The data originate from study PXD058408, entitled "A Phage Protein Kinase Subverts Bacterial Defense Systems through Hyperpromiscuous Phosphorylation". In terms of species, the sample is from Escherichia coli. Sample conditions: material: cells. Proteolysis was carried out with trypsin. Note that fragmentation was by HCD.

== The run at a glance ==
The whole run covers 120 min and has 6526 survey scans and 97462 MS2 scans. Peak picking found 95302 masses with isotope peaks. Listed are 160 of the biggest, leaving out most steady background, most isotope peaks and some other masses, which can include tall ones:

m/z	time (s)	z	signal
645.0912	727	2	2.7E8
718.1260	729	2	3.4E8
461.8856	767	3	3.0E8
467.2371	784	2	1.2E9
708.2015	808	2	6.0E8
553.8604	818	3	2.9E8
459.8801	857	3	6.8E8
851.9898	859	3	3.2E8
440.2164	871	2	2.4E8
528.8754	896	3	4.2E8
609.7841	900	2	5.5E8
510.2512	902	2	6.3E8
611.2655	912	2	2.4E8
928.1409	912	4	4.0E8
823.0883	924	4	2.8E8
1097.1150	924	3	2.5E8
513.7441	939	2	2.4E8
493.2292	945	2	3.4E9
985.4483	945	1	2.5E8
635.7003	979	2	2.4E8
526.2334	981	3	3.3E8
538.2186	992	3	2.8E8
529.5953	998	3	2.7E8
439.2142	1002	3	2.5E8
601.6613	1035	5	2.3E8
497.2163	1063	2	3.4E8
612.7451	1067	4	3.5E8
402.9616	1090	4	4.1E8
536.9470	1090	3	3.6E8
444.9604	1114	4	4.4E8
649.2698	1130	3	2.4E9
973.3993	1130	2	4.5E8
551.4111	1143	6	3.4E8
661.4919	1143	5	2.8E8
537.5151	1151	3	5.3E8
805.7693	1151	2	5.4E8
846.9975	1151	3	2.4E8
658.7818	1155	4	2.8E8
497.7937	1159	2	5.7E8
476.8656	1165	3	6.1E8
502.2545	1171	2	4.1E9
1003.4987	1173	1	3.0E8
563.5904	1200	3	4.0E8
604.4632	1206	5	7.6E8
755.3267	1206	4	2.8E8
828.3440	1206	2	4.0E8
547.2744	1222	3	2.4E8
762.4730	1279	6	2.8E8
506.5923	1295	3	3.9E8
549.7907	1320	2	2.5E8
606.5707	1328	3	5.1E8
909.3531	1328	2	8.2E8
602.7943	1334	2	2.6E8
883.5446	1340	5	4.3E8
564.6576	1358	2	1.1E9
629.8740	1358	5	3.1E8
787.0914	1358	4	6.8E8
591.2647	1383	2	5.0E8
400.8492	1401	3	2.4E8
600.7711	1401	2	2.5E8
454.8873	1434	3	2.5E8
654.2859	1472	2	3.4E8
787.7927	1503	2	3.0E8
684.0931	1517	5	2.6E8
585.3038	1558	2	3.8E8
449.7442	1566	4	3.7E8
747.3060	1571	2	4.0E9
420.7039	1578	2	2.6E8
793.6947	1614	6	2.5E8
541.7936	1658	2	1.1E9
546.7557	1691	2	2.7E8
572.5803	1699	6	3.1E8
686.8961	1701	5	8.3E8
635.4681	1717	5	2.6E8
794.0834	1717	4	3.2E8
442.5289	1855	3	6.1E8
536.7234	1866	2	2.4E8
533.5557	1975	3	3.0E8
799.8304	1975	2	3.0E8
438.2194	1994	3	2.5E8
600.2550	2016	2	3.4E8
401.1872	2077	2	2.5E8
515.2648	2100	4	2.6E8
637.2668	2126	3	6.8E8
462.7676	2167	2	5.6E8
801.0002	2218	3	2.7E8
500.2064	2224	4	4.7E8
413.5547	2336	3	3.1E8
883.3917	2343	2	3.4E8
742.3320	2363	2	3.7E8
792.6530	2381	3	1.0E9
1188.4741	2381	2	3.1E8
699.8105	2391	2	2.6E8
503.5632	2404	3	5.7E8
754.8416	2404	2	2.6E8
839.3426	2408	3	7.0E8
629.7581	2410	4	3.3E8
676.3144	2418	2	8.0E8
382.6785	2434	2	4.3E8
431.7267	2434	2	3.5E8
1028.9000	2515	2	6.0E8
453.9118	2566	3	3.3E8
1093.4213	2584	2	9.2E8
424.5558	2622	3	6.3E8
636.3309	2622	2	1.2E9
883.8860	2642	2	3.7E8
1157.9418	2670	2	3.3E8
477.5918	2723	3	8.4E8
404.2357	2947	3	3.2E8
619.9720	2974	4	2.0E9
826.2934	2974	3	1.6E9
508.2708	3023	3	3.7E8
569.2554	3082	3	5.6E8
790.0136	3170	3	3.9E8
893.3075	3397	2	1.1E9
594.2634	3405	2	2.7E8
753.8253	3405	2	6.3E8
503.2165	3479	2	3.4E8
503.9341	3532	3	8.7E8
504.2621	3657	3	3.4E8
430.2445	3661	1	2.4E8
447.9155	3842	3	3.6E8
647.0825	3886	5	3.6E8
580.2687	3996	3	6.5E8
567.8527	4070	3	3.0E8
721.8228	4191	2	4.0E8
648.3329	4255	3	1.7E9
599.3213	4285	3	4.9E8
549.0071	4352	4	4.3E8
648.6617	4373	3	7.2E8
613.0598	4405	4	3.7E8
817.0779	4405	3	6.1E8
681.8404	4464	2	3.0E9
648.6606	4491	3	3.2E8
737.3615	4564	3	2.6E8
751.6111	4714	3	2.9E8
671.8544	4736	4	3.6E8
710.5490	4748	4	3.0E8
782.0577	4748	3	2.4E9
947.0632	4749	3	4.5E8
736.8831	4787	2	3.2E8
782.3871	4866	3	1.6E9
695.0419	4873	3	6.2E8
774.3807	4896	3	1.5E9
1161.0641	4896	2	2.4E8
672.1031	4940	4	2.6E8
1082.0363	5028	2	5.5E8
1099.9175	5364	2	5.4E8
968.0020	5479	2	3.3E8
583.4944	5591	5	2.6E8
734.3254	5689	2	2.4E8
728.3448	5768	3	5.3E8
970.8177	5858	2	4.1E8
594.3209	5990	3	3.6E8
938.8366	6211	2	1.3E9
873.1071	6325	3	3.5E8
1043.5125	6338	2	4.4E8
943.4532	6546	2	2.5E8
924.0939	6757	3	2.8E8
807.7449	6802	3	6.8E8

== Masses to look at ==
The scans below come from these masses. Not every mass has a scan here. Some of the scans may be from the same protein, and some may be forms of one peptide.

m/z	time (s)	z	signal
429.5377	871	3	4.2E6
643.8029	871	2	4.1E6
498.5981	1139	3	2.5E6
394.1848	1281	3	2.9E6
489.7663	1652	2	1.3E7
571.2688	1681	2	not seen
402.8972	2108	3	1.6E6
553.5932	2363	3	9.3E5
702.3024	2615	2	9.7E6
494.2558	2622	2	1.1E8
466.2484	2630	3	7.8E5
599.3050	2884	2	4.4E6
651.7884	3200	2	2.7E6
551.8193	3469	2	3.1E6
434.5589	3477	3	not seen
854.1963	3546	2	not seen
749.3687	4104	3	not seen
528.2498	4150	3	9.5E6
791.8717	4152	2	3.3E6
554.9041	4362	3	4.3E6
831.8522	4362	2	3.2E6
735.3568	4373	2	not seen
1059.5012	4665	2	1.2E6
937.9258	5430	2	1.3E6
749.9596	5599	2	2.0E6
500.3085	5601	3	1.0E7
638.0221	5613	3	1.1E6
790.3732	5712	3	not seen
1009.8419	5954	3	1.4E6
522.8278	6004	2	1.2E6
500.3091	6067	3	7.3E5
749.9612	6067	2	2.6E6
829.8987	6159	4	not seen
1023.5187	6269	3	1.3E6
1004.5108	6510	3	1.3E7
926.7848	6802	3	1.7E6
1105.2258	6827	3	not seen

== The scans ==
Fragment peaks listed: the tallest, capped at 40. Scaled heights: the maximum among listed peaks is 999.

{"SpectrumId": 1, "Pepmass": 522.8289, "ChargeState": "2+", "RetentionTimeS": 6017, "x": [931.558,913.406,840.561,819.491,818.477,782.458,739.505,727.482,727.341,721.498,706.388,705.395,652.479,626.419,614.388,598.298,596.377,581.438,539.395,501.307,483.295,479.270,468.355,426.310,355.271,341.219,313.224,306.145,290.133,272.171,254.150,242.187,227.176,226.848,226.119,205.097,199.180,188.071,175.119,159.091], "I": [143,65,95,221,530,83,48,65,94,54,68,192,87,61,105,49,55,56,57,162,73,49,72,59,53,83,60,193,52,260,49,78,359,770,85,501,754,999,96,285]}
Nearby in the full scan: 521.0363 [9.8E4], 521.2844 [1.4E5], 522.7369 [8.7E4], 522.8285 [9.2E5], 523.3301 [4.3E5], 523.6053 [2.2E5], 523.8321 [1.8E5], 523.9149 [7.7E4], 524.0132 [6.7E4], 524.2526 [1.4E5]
Proposed peptide: ILIKLASTW
Chance of being right: 0.99
From: Transaldolase B (talB, P0A871) (or a close relative)
What each peak is:
- 159.091: immonium W
- 199.180: a2
- 205.097: y1
- 227.176: b2
- 242.187: int(IK)
- 306.145: y2
- 313.224: int(KLA)
- 355.271: int(LIK)
- 426.310: int(IKLA)
- 468.355: b4
- 581.438: b5
- 652.479: b6
- 705.395: y6
- 721.498: b7-H2O
- 739.505: b7
- 818.477: y7
- 840.561: b8
- 931.558: y8

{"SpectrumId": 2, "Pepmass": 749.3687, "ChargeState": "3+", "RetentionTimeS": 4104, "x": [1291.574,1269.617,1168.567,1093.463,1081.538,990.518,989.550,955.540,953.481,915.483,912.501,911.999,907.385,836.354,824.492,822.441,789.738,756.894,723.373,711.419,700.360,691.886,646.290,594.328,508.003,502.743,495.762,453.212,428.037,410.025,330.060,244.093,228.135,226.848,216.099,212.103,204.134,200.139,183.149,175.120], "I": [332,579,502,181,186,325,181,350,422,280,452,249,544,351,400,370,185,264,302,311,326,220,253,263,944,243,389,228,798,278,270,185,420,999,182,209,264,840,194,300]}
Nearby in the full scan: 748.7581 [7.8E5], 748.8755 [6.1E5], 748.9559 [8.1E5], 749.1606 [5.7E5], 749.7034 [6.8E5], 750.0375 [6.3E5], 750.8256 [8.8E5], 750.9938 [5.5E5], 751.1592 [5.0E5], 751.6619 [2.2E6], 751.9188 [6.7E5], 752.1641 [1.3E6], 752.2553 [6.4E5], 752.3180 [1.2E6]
Proposed peptide: KGVTPDIIMPTGNEETETGEK
Chance of being right: 0.60
From: Tail-specific protease (prc, P23865), if the peptide is right
What each peak is:
- 646.290: y12^2+
- 824.492: b8
- 955.540: b9
- 1093.463: y10
- 1291.574: y12

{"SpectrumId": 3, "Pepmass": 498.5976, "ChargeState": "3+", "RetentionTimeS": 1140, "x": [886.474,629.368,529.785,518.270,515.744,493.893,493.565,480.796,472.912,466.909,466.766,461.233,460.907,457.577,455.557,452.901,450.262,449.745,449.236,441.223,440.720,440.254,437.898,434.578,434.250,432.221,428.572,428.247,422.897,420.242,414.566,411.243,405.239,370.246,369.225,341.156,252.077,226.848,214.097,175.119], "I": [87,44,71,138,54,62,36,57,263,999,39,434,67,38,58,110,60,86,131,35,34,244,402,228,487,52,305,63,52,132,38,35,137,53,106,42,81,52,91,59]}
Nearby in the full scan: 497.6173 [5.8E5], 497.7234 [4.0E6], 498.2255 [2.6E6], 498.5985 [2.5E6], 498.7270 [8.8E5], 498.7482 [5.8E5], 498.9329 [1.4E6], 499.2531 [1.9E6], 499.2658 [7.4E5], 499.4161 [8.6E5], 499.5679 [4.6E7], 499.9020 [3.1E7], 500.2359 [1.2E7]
Proposed peptide: LNDHKPASIGQASR
Chance of being right: 0.90
From: tRNA uridine 5-carboxymethylaminomethyl modification enzyme MnmG (mnmG, Q8XAY0)
What each peak is:
- 175.119: y1
- 432.221: b8^2+
- 460.907: y13^3+
- 518.270: y5
- 886.474: y9

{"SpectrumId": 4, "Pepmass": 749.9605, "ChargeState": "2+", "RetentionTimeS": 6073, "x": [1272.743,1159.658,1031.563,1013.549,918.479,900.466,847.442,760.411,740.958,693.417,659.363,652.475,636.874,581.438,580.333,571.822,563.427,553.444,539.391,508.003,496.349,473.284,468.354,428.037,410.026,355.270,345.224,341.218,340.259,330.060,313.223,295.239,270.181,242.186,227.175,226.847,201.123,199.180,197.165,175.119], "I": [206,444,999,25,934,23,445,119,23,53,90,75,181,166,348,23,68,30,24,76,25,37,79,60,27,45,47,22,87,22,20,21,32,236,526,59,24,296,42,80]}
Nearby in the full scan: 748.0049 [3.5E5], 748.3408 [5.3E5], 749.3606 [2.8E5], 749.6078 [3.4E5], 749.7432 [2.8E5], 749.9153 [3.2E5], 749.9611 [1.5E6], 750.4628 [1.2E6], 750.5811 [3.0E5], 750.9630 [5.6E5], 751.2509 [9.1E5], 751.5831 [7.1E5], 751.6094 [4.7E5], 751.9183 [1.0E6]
Compared with scan 1, this peptide measures about 454.26 Da heavier. Shared peaks include scan 1's b2, b4, b5 and b6. Shifted by that mass: that scan's y1 to 659.363 (y5 here), y2 to 760.411 (y6 here), y6 to 1159.658 (y10 here), y7 to 1272.743 (y11 here).
Proposed peptide: ILIKLASTWQGIR
Chance of being right: 0.99
From: Transaldolase B (talB, P0A871)
What each peak is:
- 175.119: y1
- 199.180: a2
- 227.175: b2
- 242.186: int(IK)
- 313.223: int(KLA)
- 340.259: b3
- 345.224: y3
- 355.270: int(LIK)
- 468.354: b4
- 473.284: y4
- 553.444: a5
- 563.427: b5-H2O
- 571.822: y10-NH3^2+
- 580.333: y10^2+
- 581.438: b5
- 636.874: y11^2+
- 652.475: b6
- 659.363: y5
- 693.417: y12^2+
- 740.958: precursor-H2O^2+
- 760.411: y6
- 847.442: y7
- 900.466: y8-H2O
- 918.479: y8
- 1013.549: y9-H2O
- 1031.563: y9
- 1159.658: y10
- 1272.743: y11

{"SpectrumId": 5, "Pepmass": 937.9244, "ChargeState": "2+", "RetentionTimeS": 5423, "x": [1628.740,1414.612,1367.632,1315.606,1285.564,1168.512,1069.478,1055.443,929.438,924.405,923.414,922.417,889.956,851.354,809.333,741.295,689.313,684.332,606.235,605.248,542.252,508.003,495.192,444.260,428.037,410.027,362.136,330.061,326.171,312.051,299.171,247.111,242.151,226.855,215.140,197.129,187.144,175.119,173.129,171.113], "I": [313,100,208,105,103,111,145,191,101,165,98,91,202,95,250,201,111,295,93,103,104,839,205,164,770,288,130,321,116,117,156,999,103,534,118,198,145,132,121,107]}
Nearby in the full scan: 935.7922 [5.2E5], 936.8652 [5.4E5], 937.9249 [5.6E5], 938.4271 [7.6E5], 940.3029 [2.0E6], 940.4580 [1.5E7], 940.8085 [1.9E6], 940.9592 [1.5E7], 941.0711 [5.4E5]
Proposed peptide: ITESEFLWQHNQDPM
Chance of being right: 0.99
From: Transaldolase B (talB, P0A871)
What each peak is:
- 187.144: a2
- 197.129: b2-H2O
- 215.140: b2
- 247.111: y2
- 326.171: b3-H2O
- 362.136: y3
- 495.192: int(HNQD)
- 542.252: b5-H2O
- 684.332: b11-H2O^2+
- 689.313: b6-H2O
- 741.295: y6
- 851.354: y7-H2O
- 1055.443: y8
- 1168.512: y9
- 1315.606: y10
- 1367.632: b11-H2O
- 1628.740: b13

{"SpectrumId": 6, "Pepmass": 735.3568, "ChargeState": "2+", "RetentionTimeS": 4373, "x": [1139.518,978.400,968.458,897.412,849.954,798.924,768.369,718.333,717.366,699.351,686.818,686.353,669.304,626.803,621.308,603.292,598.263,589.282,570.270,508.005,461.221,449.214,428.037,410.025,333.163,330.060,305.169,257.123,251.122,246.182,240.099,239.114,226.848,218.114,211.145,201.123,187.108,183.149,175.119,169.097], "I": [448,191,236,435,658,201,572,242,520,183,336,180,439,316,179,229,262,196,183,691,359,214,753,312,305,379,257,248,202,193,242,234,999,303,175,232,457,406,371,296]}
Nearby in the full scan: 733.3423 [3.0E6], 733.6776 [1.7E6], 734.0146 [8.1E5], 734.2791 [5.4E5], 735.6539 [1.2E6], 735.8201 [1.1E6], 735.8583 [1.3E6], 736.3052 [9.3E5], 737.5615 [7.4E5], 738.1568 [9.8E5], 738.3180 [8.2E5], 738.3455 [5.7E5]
Proposed peptide: no peptide assigned

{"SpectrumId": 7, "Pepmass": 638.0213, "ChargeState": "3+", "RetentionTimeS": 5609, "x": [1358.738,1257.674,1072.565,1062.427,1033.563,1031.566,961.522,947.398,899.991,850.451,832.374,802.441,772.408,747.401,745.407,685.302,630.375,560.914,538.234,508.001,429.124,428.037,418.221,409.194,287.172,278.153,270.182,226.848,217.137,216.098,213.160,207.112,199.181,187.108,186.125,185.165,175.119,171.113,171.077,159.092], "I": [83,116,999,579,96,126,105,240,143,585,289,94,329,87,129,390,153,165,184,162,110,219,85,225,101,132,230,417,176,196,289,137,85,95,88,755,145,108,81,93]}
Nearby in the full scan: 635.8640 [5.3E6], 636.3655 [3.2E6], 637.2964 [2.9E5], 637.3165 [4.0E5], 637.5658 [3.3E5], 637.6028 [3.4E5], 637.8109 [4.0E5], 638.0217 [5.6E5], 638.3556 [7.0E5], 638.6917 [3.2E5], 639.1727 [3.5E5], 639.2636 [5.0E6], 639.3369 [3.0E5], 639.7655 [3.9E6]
Proposed peptide: IVGVGQTGKPMVDVIGWR
Chance of being right: 0.99
From: Tail-specific protease (prc, P23865)
What each peak is:
- 159.092: immonium W
- 171.113: int(IG)
- 175.119: y1
- 185.165: a2
- 186.125: int(GK)
- 213.160: b2
- 270.182: b3
- 287.172: int(TGK)
- 418.221: y3
- 630.375: y5
- 745.407: y6
- 772.408: y14^2+
- 850.451: y16^2+
- 899.991: y17^2+
- 1072.565: y9
- 1257.674: y11
- 1358.738: y12

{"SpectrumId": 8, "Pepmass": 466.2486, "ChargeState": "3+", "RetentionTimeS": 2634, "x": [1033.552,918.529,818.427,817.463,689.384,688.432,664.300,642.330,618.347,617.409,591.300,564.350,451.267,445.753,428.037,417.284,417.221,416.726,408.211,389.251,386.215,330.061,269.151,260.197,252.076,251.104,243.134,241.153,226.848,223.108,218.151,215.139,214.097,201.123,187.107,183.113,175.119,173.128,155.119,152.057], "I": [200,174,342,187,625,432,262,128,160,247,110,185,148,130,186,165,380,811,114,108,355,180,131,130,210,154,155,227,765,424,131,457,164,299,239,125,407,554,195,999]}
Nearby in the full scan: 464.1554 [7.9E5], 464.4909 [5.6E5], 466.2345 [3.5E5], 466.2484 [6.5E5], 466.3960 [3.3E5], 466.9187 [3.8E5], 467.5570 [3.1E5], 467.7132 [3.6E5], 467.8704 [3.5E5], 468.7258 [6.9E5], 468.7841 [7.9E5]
Proposed peptide: LSYDTEASIAKAK
Chance of being right: 0.99
From: Transaldolase B (talB, P0A871)
What each peak is:
- 173.128: a2
- 183.113: b2-H2O
- 201.123: b2
- 218.151: y2
- 417.284: y4
- 617.409: y6
- 642.330: y12^2+
- 688.432: y7
- 918.529: y9
- 1033.552: y10

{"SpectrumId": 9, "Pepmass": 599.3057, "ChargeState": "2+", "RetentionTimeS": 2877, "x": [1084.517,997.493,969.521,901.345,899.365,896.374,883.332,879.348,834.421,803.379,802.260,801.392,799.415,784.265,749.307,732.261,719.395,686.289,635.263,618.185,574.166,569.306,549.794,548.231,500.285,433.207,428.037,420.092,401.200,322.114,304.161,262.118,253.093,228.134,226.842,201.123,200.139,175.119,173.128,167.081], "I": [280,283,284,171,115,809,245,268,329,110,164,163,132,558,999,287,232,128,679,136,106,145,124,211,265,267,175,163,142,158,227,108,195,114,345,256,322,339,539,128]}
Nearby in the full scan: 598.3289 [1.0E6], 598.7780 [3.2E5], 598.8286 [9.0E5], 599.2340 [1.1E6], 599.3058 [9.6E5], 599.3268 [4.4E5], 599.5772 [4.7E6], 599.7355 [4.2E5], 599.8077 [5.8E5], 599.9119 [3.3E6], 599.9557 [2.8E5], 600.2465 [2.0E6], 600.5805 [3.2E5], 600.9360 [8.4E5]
Compared with scan 8, the neutral mass is about 199.13 Da lighter. Shared peaks include that scan's b2. Moved by the same mass: scan 8's y9 to 719.395 (y7 here), y10 to 834.421 (y8 here).
Proposed peptide: LSYDTEASIAK
Chance of being right: 0.90
From: Transaldolase B (talB, P0A871)
What each peak is:
- 173.128: a2
- 200.139: y2-H2O
- 201.123: b2
- 719.395: y7
- 834.421: y8
- 997.493: y9
- 1084.517: y10

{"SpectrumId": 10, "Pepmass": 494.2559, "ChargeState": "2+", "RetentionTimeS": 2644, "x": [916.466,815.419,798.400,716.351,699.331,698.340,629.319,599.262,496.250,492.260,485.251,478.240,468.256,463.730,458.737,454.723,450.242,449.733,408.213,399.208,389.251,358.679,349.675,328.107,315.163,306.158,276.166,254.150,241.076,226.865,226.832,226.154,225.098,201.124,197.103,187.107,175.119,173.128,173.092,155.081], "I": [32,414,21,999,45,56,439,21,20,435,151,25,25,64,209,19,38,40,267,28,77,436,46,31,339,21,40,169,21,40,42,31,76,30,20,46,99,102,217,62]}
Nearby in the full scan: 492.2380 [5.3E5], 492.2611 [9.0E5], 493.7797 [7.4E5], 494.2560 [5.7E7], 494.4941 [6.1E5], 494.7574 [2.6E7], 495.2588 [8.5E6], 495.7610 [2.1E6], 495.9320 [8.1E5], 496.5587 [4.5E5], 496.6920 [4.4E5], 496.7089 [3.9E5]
Proposed peptide: unknown

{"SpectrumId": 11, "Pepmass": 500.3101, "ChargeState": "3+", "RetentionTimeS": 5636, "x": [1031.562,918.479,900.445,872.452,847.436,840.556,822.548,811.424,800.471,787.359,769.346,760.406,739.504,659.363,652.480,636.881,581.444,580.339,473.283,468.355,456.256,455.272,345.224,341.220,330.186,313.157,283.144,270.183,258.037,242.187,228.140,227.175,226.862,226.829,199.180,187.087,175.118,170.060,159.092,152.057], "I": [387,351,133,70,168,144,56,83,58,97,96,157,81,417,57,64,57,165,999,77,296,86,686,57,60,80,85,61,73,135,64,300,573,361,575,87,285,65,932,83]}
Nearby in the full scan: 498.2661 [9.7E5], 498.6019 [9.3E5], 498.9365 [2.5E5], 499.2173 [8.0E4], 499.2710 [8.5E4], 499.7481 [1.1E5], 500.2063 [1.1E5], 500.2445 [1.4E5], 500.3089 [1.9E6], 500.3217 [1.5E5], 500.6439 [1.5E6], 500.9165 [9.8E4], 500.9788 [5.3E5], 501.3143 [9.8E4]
The same neutral mass as scan 4, at another charge, but 7 min earlier. Shared peaks include scan 4's y4, y5, y6, y7, y8, y9, y10^2+ and y11^2+.
Proposed peptide: ILIKLASTWQGIR
Chance of being right: 0.99
From: Transaldolase B (talB, P0A871)
What each peak is:
- 159.092: immonium W
- 175.118: y1
- 199.180: a2
- 227.175: b2
- 242.187: int(IK)
- 330.186: y5^2+
- 345.224: y3
- 455.272: y4-H2O
- 456.256: y4-NH3
- 468.355: b4
- 473.283: y4
- 580.339: y10^2+
- 581.444: b5
- 636.881: y11^2+
- 652.480: b6
- 659.363: y5
- 739.504: b7
- 760.406: y6
- 822.548: b8-H2O
- 840.556: b8
- 847.436: y7
- 918.479: y8
- 1031.562: y9

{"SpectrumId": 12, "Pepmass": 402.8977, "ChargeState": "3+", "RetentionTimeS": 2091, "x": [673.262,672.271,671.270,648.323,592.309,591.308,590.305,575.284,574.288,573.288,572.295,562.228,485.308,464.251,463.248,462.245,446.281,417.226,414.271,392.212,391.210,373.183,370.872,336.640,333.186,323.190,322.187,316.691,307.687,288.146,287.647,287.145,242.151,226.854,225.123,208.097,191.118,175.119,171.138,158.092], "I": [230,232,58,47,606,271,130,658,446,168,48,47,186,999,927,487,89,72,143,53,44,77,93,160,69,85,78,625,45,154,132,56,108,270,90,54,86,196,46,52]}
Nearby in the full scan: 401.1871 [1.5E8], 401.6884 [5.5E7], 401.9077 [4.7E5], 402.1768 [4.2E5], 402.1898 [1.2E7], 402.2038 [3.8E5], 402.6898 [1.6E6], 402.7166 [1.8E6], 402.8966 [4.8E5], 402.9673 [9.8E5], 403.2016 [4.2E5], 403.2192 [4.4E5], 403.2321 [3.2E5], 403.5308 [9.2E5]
Proposed peptide: KPHPGMLLSAR
Chance of being right: 0.90
From: D-glycero-beta-D-manno-heptose-1,7-bisphosphate 7-phosphatase (gmhB, P63229)
What each peak is:
- 158.092: y1-NH3
- 175.119: y1
- 333.186: y3
- 446.281: y4
- 648.323: b6

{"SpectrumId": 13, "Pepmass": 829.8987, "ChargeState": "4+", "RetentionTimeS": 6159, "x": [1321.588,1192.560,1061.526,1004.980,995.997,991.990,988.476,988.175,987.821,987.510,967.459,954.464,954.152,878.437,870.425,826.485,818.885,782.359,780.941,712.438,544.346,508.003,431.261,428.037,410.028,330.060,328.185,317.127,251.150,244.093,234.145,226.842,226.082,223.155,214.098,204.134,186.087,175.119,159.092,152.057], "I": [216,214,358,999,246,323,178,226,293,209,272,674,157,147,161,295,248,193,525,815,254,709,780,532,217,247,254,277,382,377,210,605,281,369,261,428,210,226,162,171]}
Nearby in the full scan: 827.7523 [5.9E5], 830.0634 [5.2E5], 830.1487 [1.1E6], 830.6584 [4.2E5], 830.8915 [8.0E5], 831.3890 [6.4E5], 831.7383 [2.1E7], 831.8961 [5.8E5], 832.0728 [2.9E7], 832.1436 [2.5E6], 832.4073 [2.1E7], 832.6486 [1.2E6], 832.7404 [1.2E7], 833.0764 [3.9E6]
Proposed peptide: MGQQTLLLTHNIDTLGQMSC(+305.07)NPAIGGIGK
Chance of being right: 0.40
From: tRNA uridine 5-carboxymethylaminomethyl modification enzyme MnmG (mnmG, Q8XAY0), if the peptide is right
What each peak is:
- 204.134: y2
- 317.127: b3
- 431.261: y5
- 544.346: y6
- 712.438: y8
- 826.485: y9
- 1321.588: y11

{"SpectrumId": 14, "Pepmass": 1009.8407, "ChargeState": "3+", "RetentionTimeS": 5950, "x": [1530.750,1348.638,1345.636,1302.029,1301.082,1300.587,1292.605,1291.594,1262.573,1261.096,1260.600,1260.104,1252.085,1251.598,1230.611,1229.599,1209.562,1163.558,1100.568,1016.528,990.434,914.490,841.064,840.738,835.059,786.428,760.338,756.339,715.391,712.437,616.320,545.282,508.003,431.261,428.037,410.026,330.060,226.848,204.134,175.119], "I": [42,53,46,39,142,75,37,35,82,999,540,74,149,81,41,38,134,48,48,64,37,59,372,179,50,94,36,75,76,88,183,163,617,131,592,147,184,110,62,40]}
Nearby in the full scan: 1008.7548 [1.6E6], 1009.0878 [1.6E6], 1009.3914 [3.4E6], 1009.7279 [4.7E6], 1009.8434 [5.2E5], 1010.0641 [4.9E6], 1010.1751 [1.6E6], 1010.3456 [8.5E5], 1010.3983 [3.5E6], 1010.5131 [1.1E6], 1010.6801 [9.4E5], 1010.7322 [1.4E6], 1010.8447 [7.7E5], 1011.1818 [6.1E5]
Proposed peptide: MGQQTLLLTHNIDTLGQM(+15.99)SCNPAIGGIGK
Chance of being right: 0.90
From: tRNA uridine 5-carboxymethylaminomethyl modification enzyme MnmG (mnmG, Q8XAY0)
What each peak is:
- 204.134: y2
- 431.261: y5
- 712.437: y8
- 1016.528: y11
- 1163.558: y12
- 1291.594: y13
- 1292.605: y13 iso1
- 1348.638: y14

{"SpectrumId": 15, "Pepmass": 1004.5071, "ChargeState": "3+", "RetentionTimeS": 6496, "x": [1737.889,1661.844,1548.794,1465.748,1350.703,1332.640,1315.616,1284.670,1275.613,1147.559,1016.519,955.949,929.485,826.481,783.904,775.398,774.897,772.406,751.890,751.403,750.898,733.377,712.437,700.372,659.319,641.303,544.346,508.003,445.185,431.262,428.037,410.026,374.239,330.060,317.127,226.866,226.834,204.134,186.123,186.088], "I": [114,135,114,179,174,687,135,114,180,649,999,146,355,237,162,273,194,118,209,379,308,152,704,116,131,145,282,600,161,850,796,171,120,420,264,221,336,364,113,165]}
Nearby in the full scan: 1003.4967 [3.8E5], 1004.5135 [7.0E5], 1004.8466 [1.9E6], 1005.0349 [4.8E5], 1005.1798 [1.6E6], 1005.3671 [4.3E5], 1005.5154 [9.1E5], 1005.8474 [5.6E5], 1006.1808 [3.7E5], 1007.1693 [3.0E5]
Compared with scan 14, the neutral mass is about 16.00 Da lighter. Shared peaks include scan 14's y2, y5, y8 and y11. Moved by the same mass: scan 14's y12 to 1147.559, y13 to 1275.613, y14 to 1332.640.
Proposed peptide: MGQQTLLLTHNIDTLGQMSCNPAIGGIGK
Chance of being right: 0.99
From: tRNA uridine 5-carboxymethylaminomethyl modification enzyme MnmG (mnmG, Q8XAY0)
What each peak is:
- 186.088: int(GQ)
- 186.123: y2-H2O
- 204.134: y2
- 317.127: b3
- 374.239: y4
- 431.262: y5
- 445.185: b4
- 544.346: y6
- 641.303: b6-H2O
- 659.319: b6
- 712.437: y8
- 733.377: b13^2+
- 772.406: b7
- 774.897: b14-H2O^2+
- 775.398: b14-NH3^2+
- 783.904: b14^2+
- 826.481: y9
- 929.485: y10
- 1016.519: y11
- 1147.559: y12
- 1275.613: y13
- 1315.616: y14-NH3
- 1332.640: y14
- 1350.703: b12
- 1465.748: b13
- 1548.794: b14-H2O

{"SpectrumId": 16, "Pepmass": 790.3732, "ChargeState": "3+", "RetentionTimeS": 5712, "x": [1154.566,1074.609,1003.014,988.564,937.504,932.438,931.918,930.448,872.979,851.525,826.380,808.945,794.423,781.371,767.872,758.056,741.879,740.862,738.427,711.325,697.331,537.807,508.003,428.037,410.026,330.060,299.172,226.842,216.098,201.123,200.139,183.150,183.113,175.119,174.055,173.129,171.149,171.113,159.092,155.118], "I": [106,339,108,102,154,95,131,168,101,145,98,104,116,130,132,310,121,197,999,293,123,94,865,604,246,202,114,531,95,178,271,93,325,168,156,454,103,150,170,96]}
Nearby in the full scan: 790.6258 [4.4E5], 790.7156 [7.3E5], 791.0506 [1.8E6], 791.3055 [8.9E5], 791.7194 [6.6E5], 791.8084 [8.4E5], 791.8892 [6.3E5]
Proposed peptide: no reliable match

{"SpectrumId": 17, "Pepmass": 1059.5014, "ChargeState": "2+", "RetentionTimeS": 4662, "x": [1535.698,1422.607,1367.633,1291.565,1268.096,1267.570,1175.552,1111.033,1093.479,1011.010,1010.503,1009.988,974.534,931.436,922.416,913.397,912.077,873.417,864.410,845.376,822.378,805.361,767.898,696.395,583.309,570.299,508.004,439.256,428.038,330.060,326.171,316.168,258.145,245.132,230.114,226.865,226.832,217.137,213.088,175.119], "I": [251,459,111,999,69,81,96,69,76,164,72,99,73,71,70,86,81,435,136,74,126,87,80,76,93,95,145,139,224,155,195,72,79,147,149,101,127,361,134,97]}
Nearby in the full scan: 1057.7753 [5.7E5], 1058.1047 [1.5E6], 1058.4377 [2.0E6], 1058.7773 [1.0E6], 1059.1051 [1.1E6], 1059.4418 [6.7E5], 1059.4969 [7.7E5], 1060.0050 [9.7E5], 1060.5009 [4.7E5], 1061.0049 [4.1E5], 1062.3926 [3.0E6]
Proposed peptide: GVTPDIIMPTGNEETETGEK
Chance of being right: 0.90
From: Tail-specific protease (prc, P23865)
What each peak is:
- 258.145: b3
- 326.171: int(PDI)
- 439.256: int(PDII)
- 570.299: int(PDIIM)
- 583.309: b6
- 696.395: b7
- 922.416: y8
- 1093.479: y10
- 1291.565: y12
- 1422.607: y13
- 1535.698: y14

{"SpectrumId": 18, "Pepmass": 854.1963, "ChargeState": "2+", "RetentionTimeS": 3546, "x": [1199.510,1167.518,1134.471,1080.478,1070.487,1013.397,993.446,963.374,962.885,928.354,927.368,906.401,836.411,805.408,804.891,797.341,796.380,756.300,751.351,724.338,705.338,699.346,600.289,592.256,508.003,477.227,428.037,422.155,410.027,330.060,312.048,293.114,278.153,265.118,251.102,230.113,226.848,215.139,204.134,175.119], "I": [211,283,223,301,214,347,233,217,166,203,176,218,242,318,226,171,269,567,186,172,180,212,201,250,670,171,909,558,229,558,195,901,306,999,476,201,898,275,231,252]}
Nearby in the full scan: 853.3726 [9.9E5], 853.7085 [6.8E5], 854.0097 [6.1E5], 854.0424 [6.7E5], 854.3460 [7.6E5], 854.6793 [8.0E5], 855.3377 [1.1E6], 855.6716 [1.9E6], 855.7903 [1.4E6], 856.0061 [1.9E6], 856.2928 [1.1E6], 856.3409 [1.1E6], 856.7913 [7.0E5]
Proposed peptide: no reliable match

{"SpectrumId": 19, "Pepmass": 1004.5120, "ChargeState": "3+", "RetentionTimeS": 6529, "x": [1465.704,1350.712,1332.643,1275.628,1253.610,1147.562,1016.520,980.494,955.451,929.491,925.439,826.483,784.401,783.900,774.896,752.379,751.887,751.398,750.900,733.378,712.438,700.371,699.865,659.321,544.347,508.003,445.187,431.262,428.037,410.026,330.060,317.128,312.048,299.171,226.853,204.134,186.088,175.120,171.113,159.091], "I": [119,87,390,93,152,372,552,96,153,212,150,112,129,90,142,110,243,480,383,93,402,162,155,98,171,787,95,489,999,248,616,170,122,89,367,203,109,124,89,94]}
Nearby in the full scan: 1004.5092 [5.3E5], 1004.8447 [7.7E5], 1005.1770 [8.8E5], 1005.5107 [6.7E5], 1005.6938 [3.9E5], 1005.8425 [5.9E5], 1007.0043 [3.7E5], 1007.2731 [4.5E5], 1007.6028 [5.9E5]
The same precursor as scan 15. Shared peaks include scan 15's y6, y8, y9, y10, y11, y12, y13 and y14.
Proposed peptide: MGQQTLLLTHNIDTLGQMSCNPAIGGIGK
Chance of being right: 0.99
From: tRNA uridine 5-carboxymethylaminomethyl modification enzyme MnmG (mnmG, Q8XAY0)
What each peak is:
- 204.134: y2
- 299.171: int(LGQ)
- 317.128: b3
- 431.262: y5
- 445.187: b4
- 544.347: y6
- 659.321: b6
- 712.438: y8
- 733.378: b13^2+
- 774.896: b14-H2O^2+
- 783.900: b14^2+
- 784.401: b14^2+ iso1
- 826.483: y9
- 929.491: y10
- 1016.520: y11
- 1147.562: y12
- 1275.628: y13
- 1332.643: y14
- 1350.712: b12

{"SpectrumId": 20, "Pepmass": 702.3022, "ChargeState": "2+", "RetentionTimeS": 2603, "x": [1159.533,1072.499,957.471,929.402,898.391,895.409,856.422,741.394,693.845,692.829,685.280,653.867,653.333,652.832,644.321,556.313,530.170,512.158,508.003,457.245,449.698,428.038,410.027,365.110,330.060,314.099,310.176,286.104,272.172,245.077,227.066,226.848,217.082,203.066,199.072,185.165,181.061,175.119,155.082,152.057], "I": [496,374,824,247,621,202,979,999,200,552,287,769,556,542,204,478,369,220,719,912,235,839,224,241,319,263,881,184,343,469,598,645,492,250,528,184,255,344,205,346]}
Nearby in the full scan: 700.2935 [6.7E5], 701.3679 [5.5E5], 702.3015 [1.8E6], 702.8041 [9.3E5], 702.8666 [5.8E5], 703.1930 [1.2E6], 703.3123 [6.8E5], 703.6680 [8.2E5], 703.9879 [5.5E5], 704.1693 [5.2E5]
Proposed peptide: EDSDTDGQVFYK
Chance of being right: 0.99
From: Tail-specific protease (prc, P23865)
What each peak is:
- 203.066: int(DS)
- 217.082: a2
- 227.066: b2-H2O
- 245.077: b2
- 310.176: y2
- 314.099: b3-H2O
- 457.245: y3
- 530.170: b5-H2O
- 556.313: y4
- 741.394: y6
- 856.422: y7
- 957.471: y8
- 1072.499: y9
- 1159.533: y10

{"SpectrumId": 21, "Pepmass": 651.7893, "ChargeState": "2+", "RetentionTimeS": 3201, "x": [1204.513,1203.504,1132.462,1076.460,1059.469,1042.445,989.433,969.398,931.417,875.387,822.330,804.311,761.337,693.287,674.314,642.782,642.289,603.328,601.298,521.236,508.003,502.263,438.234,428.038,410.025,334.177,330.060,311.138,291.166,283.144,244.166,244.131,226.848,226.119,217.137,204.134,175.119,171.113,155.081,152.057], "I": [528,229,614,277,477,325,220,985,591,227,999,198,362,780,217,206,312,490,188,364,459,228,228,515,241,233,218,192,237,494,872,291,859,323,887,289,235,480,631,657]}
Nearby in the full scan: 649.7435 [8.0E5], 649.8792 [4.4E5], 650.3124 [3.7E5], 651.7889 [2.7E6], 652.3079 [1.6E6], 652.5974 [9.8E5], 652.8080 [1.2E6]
Proposed peptide: VAYFEGDNEMK
Chance of being right: 0.99
From: Aspartate 1-decarboxylase (panD, P0A792)
What each peak is:
- 171.113: b2
- 334.177: b3
- 521.236: y4
- 642.782: precursor-H2O^2+
- 693.287: y6
- 822.330: y7
- 969.398: y8
- 1132.462: y9
- 1203.504: y10

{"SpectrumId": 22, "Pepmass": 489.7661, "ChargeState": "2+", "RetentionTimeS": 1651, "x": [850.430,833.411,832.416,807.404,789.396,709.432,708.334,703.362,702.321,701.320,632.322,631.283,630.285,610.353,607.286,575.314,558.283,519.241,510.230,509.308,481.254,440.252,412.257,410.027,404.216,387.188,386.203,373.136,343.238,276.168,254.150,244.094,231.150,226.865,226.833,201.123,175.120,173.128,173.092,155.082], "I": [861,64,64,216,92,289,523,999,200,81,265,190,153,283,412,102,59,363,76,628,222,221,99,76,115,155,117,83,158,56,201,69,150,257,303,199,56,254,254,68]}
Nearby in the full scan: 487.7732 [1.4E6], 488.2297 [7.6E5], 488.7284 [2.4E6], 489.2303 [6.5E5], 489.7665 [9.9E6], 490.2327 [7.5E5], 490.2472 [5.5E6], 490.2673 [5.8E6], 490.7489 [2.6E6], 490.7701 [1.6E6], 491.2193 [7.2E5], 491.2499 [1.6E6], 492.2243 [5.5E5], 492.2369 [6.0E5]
Proposed peptide: KFAIDQEK
Chance of being right: 0.99
From: Transaldolase B (talB, P0A871)
What each peak is:
- 276.168: b2
- 373.136: int(DQE)
- 386.203: y3-H2O
- 387.188: y3-NH3
- 404.216: y3
- 481.254: precursor-NH3^2+
- 519.241: y4
- 558.283: b5-NH3
- 575.314: b5
- 632.322: y5
- 703.362: y6
- 832.416: b7
- 833.411: y7-NH3
- 850.430: y7

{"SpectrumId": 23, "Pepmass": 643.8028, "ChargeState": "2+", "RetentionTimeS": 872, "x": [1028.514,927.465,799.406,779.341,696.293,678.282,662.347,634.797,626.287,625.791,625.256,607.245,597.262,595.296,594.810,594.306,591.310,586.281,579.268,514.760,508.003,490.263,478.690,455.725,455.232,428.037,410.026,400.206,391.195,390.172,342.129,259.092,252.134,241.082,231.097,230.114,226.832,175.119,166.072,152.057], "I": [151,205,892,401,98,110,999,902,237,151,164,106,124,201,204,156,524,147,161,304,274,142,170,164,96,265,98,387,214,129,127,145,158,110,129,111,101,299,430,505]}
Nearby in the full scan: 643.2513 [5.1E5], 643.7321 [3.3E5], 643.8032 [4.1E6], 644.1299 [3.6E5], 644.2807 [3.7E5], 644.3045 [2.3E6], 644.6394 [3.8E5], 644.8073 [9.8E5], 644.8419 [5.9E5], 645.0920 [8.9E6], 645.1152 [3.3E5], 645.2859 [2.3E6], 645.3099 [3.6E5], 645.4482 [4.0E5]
Proposed peptide: EETQHATVSER
Chance of being right: 0.99
From: Tail-specific protease (prc, P23865)
What each peak is:
- 175.119: y1
- 230.114: int(TQ)
- 231.097: a2
- 241.082: b2-H2O
- 259.092: b2
- 342.129: b3-H2O
- 390.172: b7-H2O^2+
- 391.195: y3
- 400.206: y7^2+
- 455.232: y8-H2O^2+
- 455.725: y8-NH3^2+
- 490.263: y4
- 514.760: y9^2+
- 591.310: y5
- 597.262: a5
- 607.245: b5-H2O
- 625.256: b5
- 634.797: precursor-H2O^2+
- 662.347: y6
- 678.282: b6-H2O
- 696.293: b6
- 799.406: y7
- 927.465: y8
- 1028.514: y9

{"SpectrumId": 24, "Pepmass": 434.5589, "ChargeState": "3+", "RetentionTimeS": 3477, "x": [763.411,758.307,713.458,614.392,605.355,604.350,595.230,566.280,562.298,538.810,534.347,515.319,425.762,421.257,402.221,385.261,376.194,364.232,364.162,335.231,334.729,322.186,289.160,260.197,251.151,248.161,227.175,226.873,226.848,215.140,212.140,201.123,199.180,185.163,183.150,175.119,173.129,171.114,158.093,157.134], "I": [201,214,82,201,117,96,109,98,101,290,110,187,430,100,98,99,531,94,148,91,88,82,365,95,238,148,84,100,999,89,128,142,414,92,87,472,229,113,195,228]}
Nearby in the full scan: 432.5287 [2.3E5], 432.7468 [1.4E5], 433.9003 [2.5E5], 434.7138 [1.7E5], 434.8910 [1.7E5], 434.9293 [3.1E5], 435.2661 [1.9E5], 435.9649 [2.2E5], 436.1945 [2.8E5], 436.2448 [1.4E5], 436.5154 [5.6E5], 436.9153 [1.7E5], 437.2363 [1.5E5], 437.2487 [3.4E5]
Proposed peptide: IHIGLDNYSGGR
Chance of being right: 0.99
From: tRNA uridine 5-carboxymethylaminomethyl modification enzyme MnmG (mnmG, Q8XAY0)
What each peak is:
- 158.093: y1-NH3
- 175.119: y1
- 251.151: b2
- 289.160: y3
- 364.232: b3
- 376.194: y4
- 421.257: b4
- 763.411: b7

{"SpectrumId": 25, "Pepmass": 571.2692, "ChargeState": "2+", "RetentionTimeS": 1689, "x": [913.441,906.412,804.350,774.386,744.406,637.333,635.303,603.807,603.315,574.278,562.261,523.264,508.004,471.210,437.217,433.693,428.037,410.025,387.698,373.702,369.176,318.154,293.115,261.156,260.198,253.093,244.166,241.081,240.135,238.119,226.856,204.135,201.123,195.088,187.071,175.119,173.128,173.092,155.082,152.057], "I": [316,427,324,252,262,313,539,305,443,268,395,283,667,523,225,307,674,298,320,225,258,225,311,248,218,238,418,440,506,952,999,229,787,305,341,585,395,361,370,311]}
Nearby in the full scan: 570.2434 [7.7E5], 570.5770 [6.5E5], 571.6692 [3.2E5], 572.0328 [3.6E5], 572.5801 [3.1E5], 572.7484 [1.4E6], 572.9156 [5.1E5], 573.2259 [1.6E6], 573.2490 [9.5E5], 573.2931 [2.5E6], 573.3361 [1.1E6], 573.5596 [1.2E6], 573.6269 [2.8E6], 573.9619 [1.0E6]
Proposed peptide: VTHADLHYEG
Chance of being right: 0.70
From: Aspartate 1-decarboxylase (panD, P0A792), if the peptide is right
What each peak is:
- 173.128: a2
- 187.071: y2-H2O
- 201.123: b2
- 387.698: b7^2+
- 437.217: int(HADL)
- 471.210: y8^2+
- 562.261: precursor-H2O^2+
- 637.333: b6
- 774.386: b7
- 804.350: y7

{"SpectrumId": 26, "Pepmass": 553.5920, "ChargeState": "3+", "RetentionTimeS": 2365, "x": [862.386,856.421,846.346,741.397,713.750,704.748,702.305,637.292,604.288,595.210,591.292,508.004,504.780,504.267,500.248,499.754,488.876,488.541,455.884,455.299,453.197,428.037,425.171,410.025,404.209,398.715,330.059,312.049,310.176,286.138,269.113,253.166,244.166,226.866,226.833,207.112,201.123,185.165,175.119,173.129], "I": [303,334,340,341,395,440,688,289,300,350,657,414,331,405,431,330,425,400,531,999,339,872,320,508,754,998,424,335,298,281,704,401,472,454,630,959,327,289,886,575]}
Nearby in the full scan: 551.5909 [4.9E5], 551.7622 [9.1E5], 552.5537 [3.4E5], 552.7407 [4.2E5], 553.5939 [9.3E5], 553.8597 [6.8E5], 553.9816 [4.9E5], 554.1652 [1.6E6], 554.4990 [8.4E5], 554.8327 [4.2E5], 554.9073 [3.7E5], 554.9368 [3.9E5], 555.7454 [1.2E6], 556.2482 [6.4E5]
Relative to scan 20, this peptide measures about 255.16 Da heavier. Shared peaks include scan 20's y2, y6 and y7. Shifted by that mass: that scan's b2 to 500.248 (b4 here).
Proposed peptide: VREDSDTDGQVFYK
Chance of being right: 0.90
From: Tail-specific protease (prc, P23865)
What each peak is:
- 310.176: y2
- 500.248: b4
- 702.305: b6
- 741.397: y6
- 856.421: y7

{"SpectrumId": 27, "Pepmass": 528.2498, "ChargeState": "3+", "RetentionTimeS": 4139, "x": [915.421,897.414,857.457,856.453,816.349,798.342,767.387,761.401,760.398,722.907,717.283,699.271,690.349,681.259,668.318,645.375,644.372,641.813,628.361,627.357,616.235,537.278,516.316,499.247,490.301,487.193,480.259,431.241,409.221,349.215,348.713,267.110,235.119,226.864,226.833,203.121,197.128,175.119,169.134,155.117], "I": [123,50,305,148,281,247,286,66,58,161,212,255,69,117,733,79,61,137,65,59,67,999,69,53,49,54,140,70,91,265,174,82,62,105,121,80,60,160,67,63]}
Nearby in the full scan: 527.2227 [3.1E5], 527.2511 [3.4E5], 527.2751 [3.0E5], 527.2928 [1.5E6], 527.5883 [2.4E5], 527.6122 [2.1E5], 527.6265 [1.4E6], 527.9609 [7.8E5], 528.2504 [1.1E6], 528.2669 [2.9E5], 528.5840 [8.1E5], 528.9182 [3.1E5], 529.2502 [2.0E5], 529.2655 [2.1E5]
Proposed peptide: EHGYETVVMGASFR
Chance of being right: 0.99
From: Transaldolase B (talB, P0A871)
What each peak is:
- 175.119: y1
- 267.110: b2
- 409.221: y3
- 480.259: y4
- 487.193: b4
- 537.278: y5
- 616.235: b5
- 668.318: y6
- 699.271: b6-H2O
- 717.283: b6
- 767.387: y7
- 798.342: b7-H2O
- 816.349: b7
- 897.414: b8-H2O
- 915.421: b8

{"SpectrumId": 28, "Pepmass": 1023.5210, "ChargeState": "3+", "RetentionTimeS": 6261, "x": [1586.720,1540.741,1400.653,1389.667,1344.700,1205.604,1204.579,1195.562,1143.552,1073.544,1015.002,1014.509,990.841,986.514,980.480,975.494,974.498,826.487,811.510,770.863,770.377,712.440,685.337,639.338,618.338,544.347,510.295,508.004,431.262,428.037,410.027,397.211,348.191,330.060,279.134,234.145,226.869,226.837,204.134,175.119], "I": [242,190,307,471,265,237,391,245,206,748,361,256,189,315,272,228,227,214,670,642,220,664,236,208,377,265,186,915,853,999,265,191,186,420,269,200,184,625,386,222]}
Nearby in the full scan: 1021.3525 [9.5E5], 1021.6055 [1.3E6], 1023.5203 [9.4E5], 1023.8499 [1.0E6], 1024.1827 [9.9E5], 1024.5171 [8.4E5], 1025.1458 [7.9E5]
Compared with scan 19, this peptide measures about 57.03 Da heavier. The peaks in common include that scan's y2, y5, y6, y8 and y9. Moved by the same mass: scan 19's y10 to 986.514, y11 to 1073.544, y12 to 1204.579, y14 to 1389.667.
Proposed peptide: MGQQTLLLTHNIDTLGQMSC(+57.02)NPAIGGIGK
Chance of being right: 0.90
From: tRNA uridine 5-carboxymethylaminomethyl modification enzyme MnmG (mnmG, Q8XAY0)
What each peak is:
- 204.134: y2
- 431.262: y5
- 544.347: y6
- 712.440: y8
- 826.487: y9
- 986.514: y10
- 1073.544: y11
- 1204.579: y12
- 1205.604: y23^2+
- 1389.667: y14

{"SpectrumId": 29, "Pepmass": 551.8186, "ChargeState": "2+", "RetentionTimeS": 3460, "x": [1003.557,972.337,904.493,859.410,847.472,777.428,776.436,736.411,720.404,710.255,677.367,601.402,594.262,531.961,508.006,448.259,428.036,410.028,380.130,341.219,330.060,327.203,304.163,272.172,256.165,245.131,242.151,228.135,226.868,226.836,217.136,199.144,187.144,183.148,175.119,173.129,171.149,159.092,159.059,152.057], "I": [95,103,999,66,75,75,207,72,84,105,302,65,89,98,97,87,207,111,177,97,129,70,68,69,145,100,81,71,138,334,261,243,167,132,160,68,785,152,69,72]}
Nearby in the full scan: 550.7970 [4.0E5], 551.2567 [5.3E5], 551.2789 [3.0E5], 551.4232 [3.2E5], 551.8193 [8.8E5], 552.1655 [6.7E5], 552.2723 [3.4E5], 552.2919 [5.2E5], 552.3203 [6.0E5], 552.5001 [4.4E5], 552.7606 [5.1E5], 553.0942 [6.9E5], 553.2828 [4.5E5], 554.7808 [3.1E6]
Proposed peptide: VVGAVTQMGLK
Chance of being right: 0.99
From: tRNA uridine 5-carboxymethylaminomethyl modification enzyme MnmG (mnmG, Q8XAY0)
What each peak is:
- 171.149: a2
- 199.144: b2
- 228.135: int(VGA)
- 256.165: b3
- 327.203: b4
- 448.259: y4
- 677.367: y6
- 776.436: y7
- 847.472: y8
- 904.493: y9
- 1003.557: y10

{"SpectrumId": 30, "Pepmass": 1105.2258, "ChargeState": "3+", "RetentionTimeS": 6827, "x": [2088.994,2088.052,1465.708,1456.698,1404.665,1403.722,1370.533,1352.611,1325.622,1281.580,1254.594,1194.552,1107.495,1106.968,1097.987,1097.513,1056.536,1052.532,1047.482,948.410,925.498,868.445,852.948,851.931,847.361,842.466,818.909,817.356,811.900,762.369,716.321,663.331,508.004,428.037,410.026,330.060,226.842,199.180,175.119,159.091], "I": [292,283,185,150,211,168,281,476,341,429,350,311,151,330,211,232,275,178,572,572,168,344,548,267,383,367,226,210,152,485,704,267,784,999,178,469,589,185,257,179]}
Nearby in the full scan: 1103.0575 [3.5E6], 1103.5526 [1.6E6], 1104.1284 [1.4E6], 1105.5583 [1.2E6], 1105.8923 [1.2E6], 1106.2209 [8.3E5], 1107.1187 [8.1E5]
Proposed peptide: IISVNGAAAHC(+57.02)ASVGDIVIIASFVTMPDEEAR
Chance of being right: 0.90
From: Aspartate 1-decarboxylase (panD, P0A792)
What each peak is:
- 175.119: y1
- 199.180: a2
- 716.321: y6
- 762.369: b16^2+
- 818.909: b17^2+
- 847.361: y7
- 868.445: b18^2+
- 948.410: y8
- 1047.482: y9
- 1194.552: y10
- 1281.580: y11
- 1352.611: y12
- 1465.708: y13

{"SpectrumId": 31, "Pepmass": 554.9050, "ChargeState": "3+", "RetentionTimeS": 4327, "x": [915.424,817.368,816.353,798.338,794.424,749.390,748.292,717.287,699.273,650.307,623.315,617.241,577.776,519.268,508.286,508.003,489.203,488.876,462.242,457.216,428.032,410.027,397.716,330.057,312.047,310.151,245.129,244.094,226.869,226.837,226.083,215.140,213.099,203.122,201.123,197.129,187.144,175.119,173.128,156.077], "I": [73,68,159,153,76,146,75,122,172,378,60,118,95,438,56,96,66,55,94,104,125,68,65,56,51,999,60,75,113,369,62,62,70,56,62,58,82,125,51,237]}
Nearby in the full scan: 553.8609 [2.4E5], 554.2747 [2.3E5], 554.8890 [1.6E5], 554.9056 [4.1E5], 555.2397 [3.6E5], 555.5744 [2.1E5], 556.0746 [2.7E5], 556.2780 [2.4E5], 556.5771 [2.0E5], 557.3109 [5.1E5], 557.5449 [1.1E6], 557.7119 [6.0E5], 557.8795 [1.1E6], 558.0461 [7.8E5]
Against scan 27, this peptide measures about 79.97 Da heavier. Shared peaks include that scan's b6, b7, b8 and y1. Shifted by that mass: that scan's y5 to 617.241, y6 to 748.292.
Proposed peptide: EHGYETVVMGAS(+79.97)FR
Chance of being right: 0.90
From: Transaldolase B (talB, P0A871)
What each peak is:
- 175.119: y1
- 462.242: y4-H3PO4
- 519.268: y5-H3PO4
- 617.241: y5
- 650.307: y6-H3PO4
- 699.273: b6-H2O
- 717.287: b6
- 748.292: y6
- 749.390: y7-H3PO4
- 798.338: b7-H2O
- 816.353: b7
- 915.424: b8

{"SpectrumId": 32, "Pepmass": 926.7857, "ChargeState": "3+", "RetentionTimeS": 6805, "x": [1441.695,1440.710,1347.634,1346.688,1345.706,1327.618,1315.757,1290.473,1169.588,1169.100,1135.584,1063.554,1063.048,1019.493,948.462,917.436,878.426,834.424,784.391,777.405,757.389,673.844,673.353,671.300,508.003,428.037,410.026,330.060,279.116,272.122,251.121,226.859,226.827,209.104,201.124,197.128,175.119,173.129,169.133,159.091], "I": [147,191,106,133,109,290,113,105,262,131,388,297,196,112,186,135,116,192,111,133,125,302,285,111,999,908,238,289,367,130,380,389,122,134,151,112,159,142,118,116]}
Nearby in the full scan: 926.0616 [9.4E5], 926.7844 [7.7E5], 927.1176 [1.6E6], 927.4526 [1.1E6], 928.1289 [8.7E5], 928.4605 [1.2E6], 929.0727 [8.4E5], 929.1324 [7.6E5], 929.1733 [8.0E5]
Proposed peptide: MFYPDPFDVIIIGGGHAGTEAAMAAAR
Chance of being right: 0.90
From: tRNA uridine 5-carboxymethylaminomethyl modification enzyme MnmG (mnmG, Q8XAY0)
What each peak is:
- 175.119: y1
- 251.121: a2
- 272.122: int(EAA)
- 279.116: b2
- 671.300: int(PDPFDV)
- 777.405: y17^2+
- 948.462: y10
- 1019.493: y11
- 1063.048: y22^2+
- 1063.554: y22^2+ iso1
- 1169.100: y24^2+
- 1327.618: y15
- 1440.710: y16

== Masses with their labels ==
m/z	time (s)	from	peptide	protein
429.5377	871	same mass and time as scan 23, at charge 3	EETQHATVSER	prc
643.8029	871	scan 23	EETQHATVSER	prc
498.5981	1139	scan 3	LNDHKPASIGQASR	mnmG
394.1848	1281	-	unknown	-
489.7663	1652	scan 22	KFAIDQEK	talB
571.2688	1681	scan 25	VTHADLHYEG (uncertain)	panD, if the peptide is right
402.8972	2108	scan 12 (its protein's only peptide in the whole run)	KPHPGMLLSAR	gmhB (rests on one peptide)
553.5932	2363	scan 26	VREDSDTDGQVFYK	prc
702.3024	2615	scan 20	EDSDTDGQVFYK	prc
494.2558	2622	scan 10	unknown	-
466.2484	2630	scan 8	LSYDTEASIAKAK	talB
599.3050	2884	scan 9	LSYDTEASIAK	talB
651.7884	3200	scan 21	VAYFEGDNEMK	panD
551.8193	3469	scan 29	VVGAVTQMGLK	mnmG
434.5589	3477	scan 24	IHIGLDNYSGGR	mnmG
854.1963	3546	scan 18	unknown	-
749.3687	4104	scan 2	KGVTPDIIMPTGNEETETGEK (uncertain)	prc, if the peptide is right
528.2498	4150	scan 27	EHGYETVVMGASFR	talB
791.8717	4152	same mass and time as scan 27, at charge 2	EHGYETVVMGASFR	talB
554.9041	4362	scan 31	EHGYETVVMGAS(+79.97)FR	talB
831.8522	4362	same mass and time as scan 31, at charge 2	EHGYETVVMGAS(+79.97)FR	talB
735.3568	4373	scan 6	unknown	-
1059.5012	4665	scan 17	GVTPDIIMPTGNEETETGEK	prc
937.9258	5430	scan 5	ITESEFLWQHNQDPM	talB
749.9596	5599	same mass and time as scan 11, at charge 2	ILIKLASTWQGIR	talB
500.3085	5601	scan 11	ILIKLASTWQGIR	talB
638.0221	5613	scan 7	IVGVGQTGKPMVDVIGWR	prc
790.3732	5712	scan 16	unknown	-
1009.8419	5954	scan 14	MGQQTLLLTHNIDTLGQM(+15.99)SCNPAIGGIGK	mnmG
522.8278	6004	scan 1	ILIKLASTW	talB (or a close relative)
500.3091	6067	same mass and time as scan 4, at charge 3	ILIKLASTWQGIR	talB
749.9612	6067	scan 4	ILIKLASTWQGIR	talB
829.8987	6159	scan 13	MGQQTLLLTHNIDTLGQMSC(+305.07)NPAIGGIGK (only a guess)	mnmG, if the peptide is right
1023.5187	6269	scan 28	MGQQTLLLTHNIDTLGQMSC(+57.02)NPAIGGIGK	mnmG
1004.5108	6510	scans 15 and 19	MGQQTLLLTHNIDTLGQMSCNPAIGGIGK	mnmG
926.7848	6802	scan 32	MFYPDPFDVIIIGGGHAGTEAAMAAAR	mnmG
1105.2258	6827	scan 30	IISVNGAAAHC(+57.02)ASVGDIVIIASFVTMPDEEAR	panD

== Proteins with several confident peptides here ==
- Scans 1, 4, 5, 8, 9, 11, 22, 27 and 31: 7 peptides of Transaldolase B (talB, P0A871). These scans cover residues 101-113, 129-141, 215-228, 276-290 and 301-308 of its 317 residues. 1 of the peptides could also come from a close relative.
- Scans 3, 14, 15, 19, 24, 28, 29 and 32: 5 peptides of tRNA uridine 5-carboxymethylaminomethyl modification enzyme MnmG (mnmG, Q8XAY0). These scans cover residues 1-56, 135-145, 163-174 and 590-603 of its 629 residues. Scan 13 may belong here too.
- Scans 7, 17, 20, 23 and 26: 5 peptides of Tail-specific protease (prc, P23865). These scans cover residues 37-47, 282-299, 426-439 and 523-542 of its 682 residues. Scan 2 may belong here too.
- Scans 21 and 30: 2 peptides of Aspartate 1-decarboxylase (panD, P0A792). These scans cover residues 68-99 and 105-115 of its 126 residues. Scan 25 may belong here too.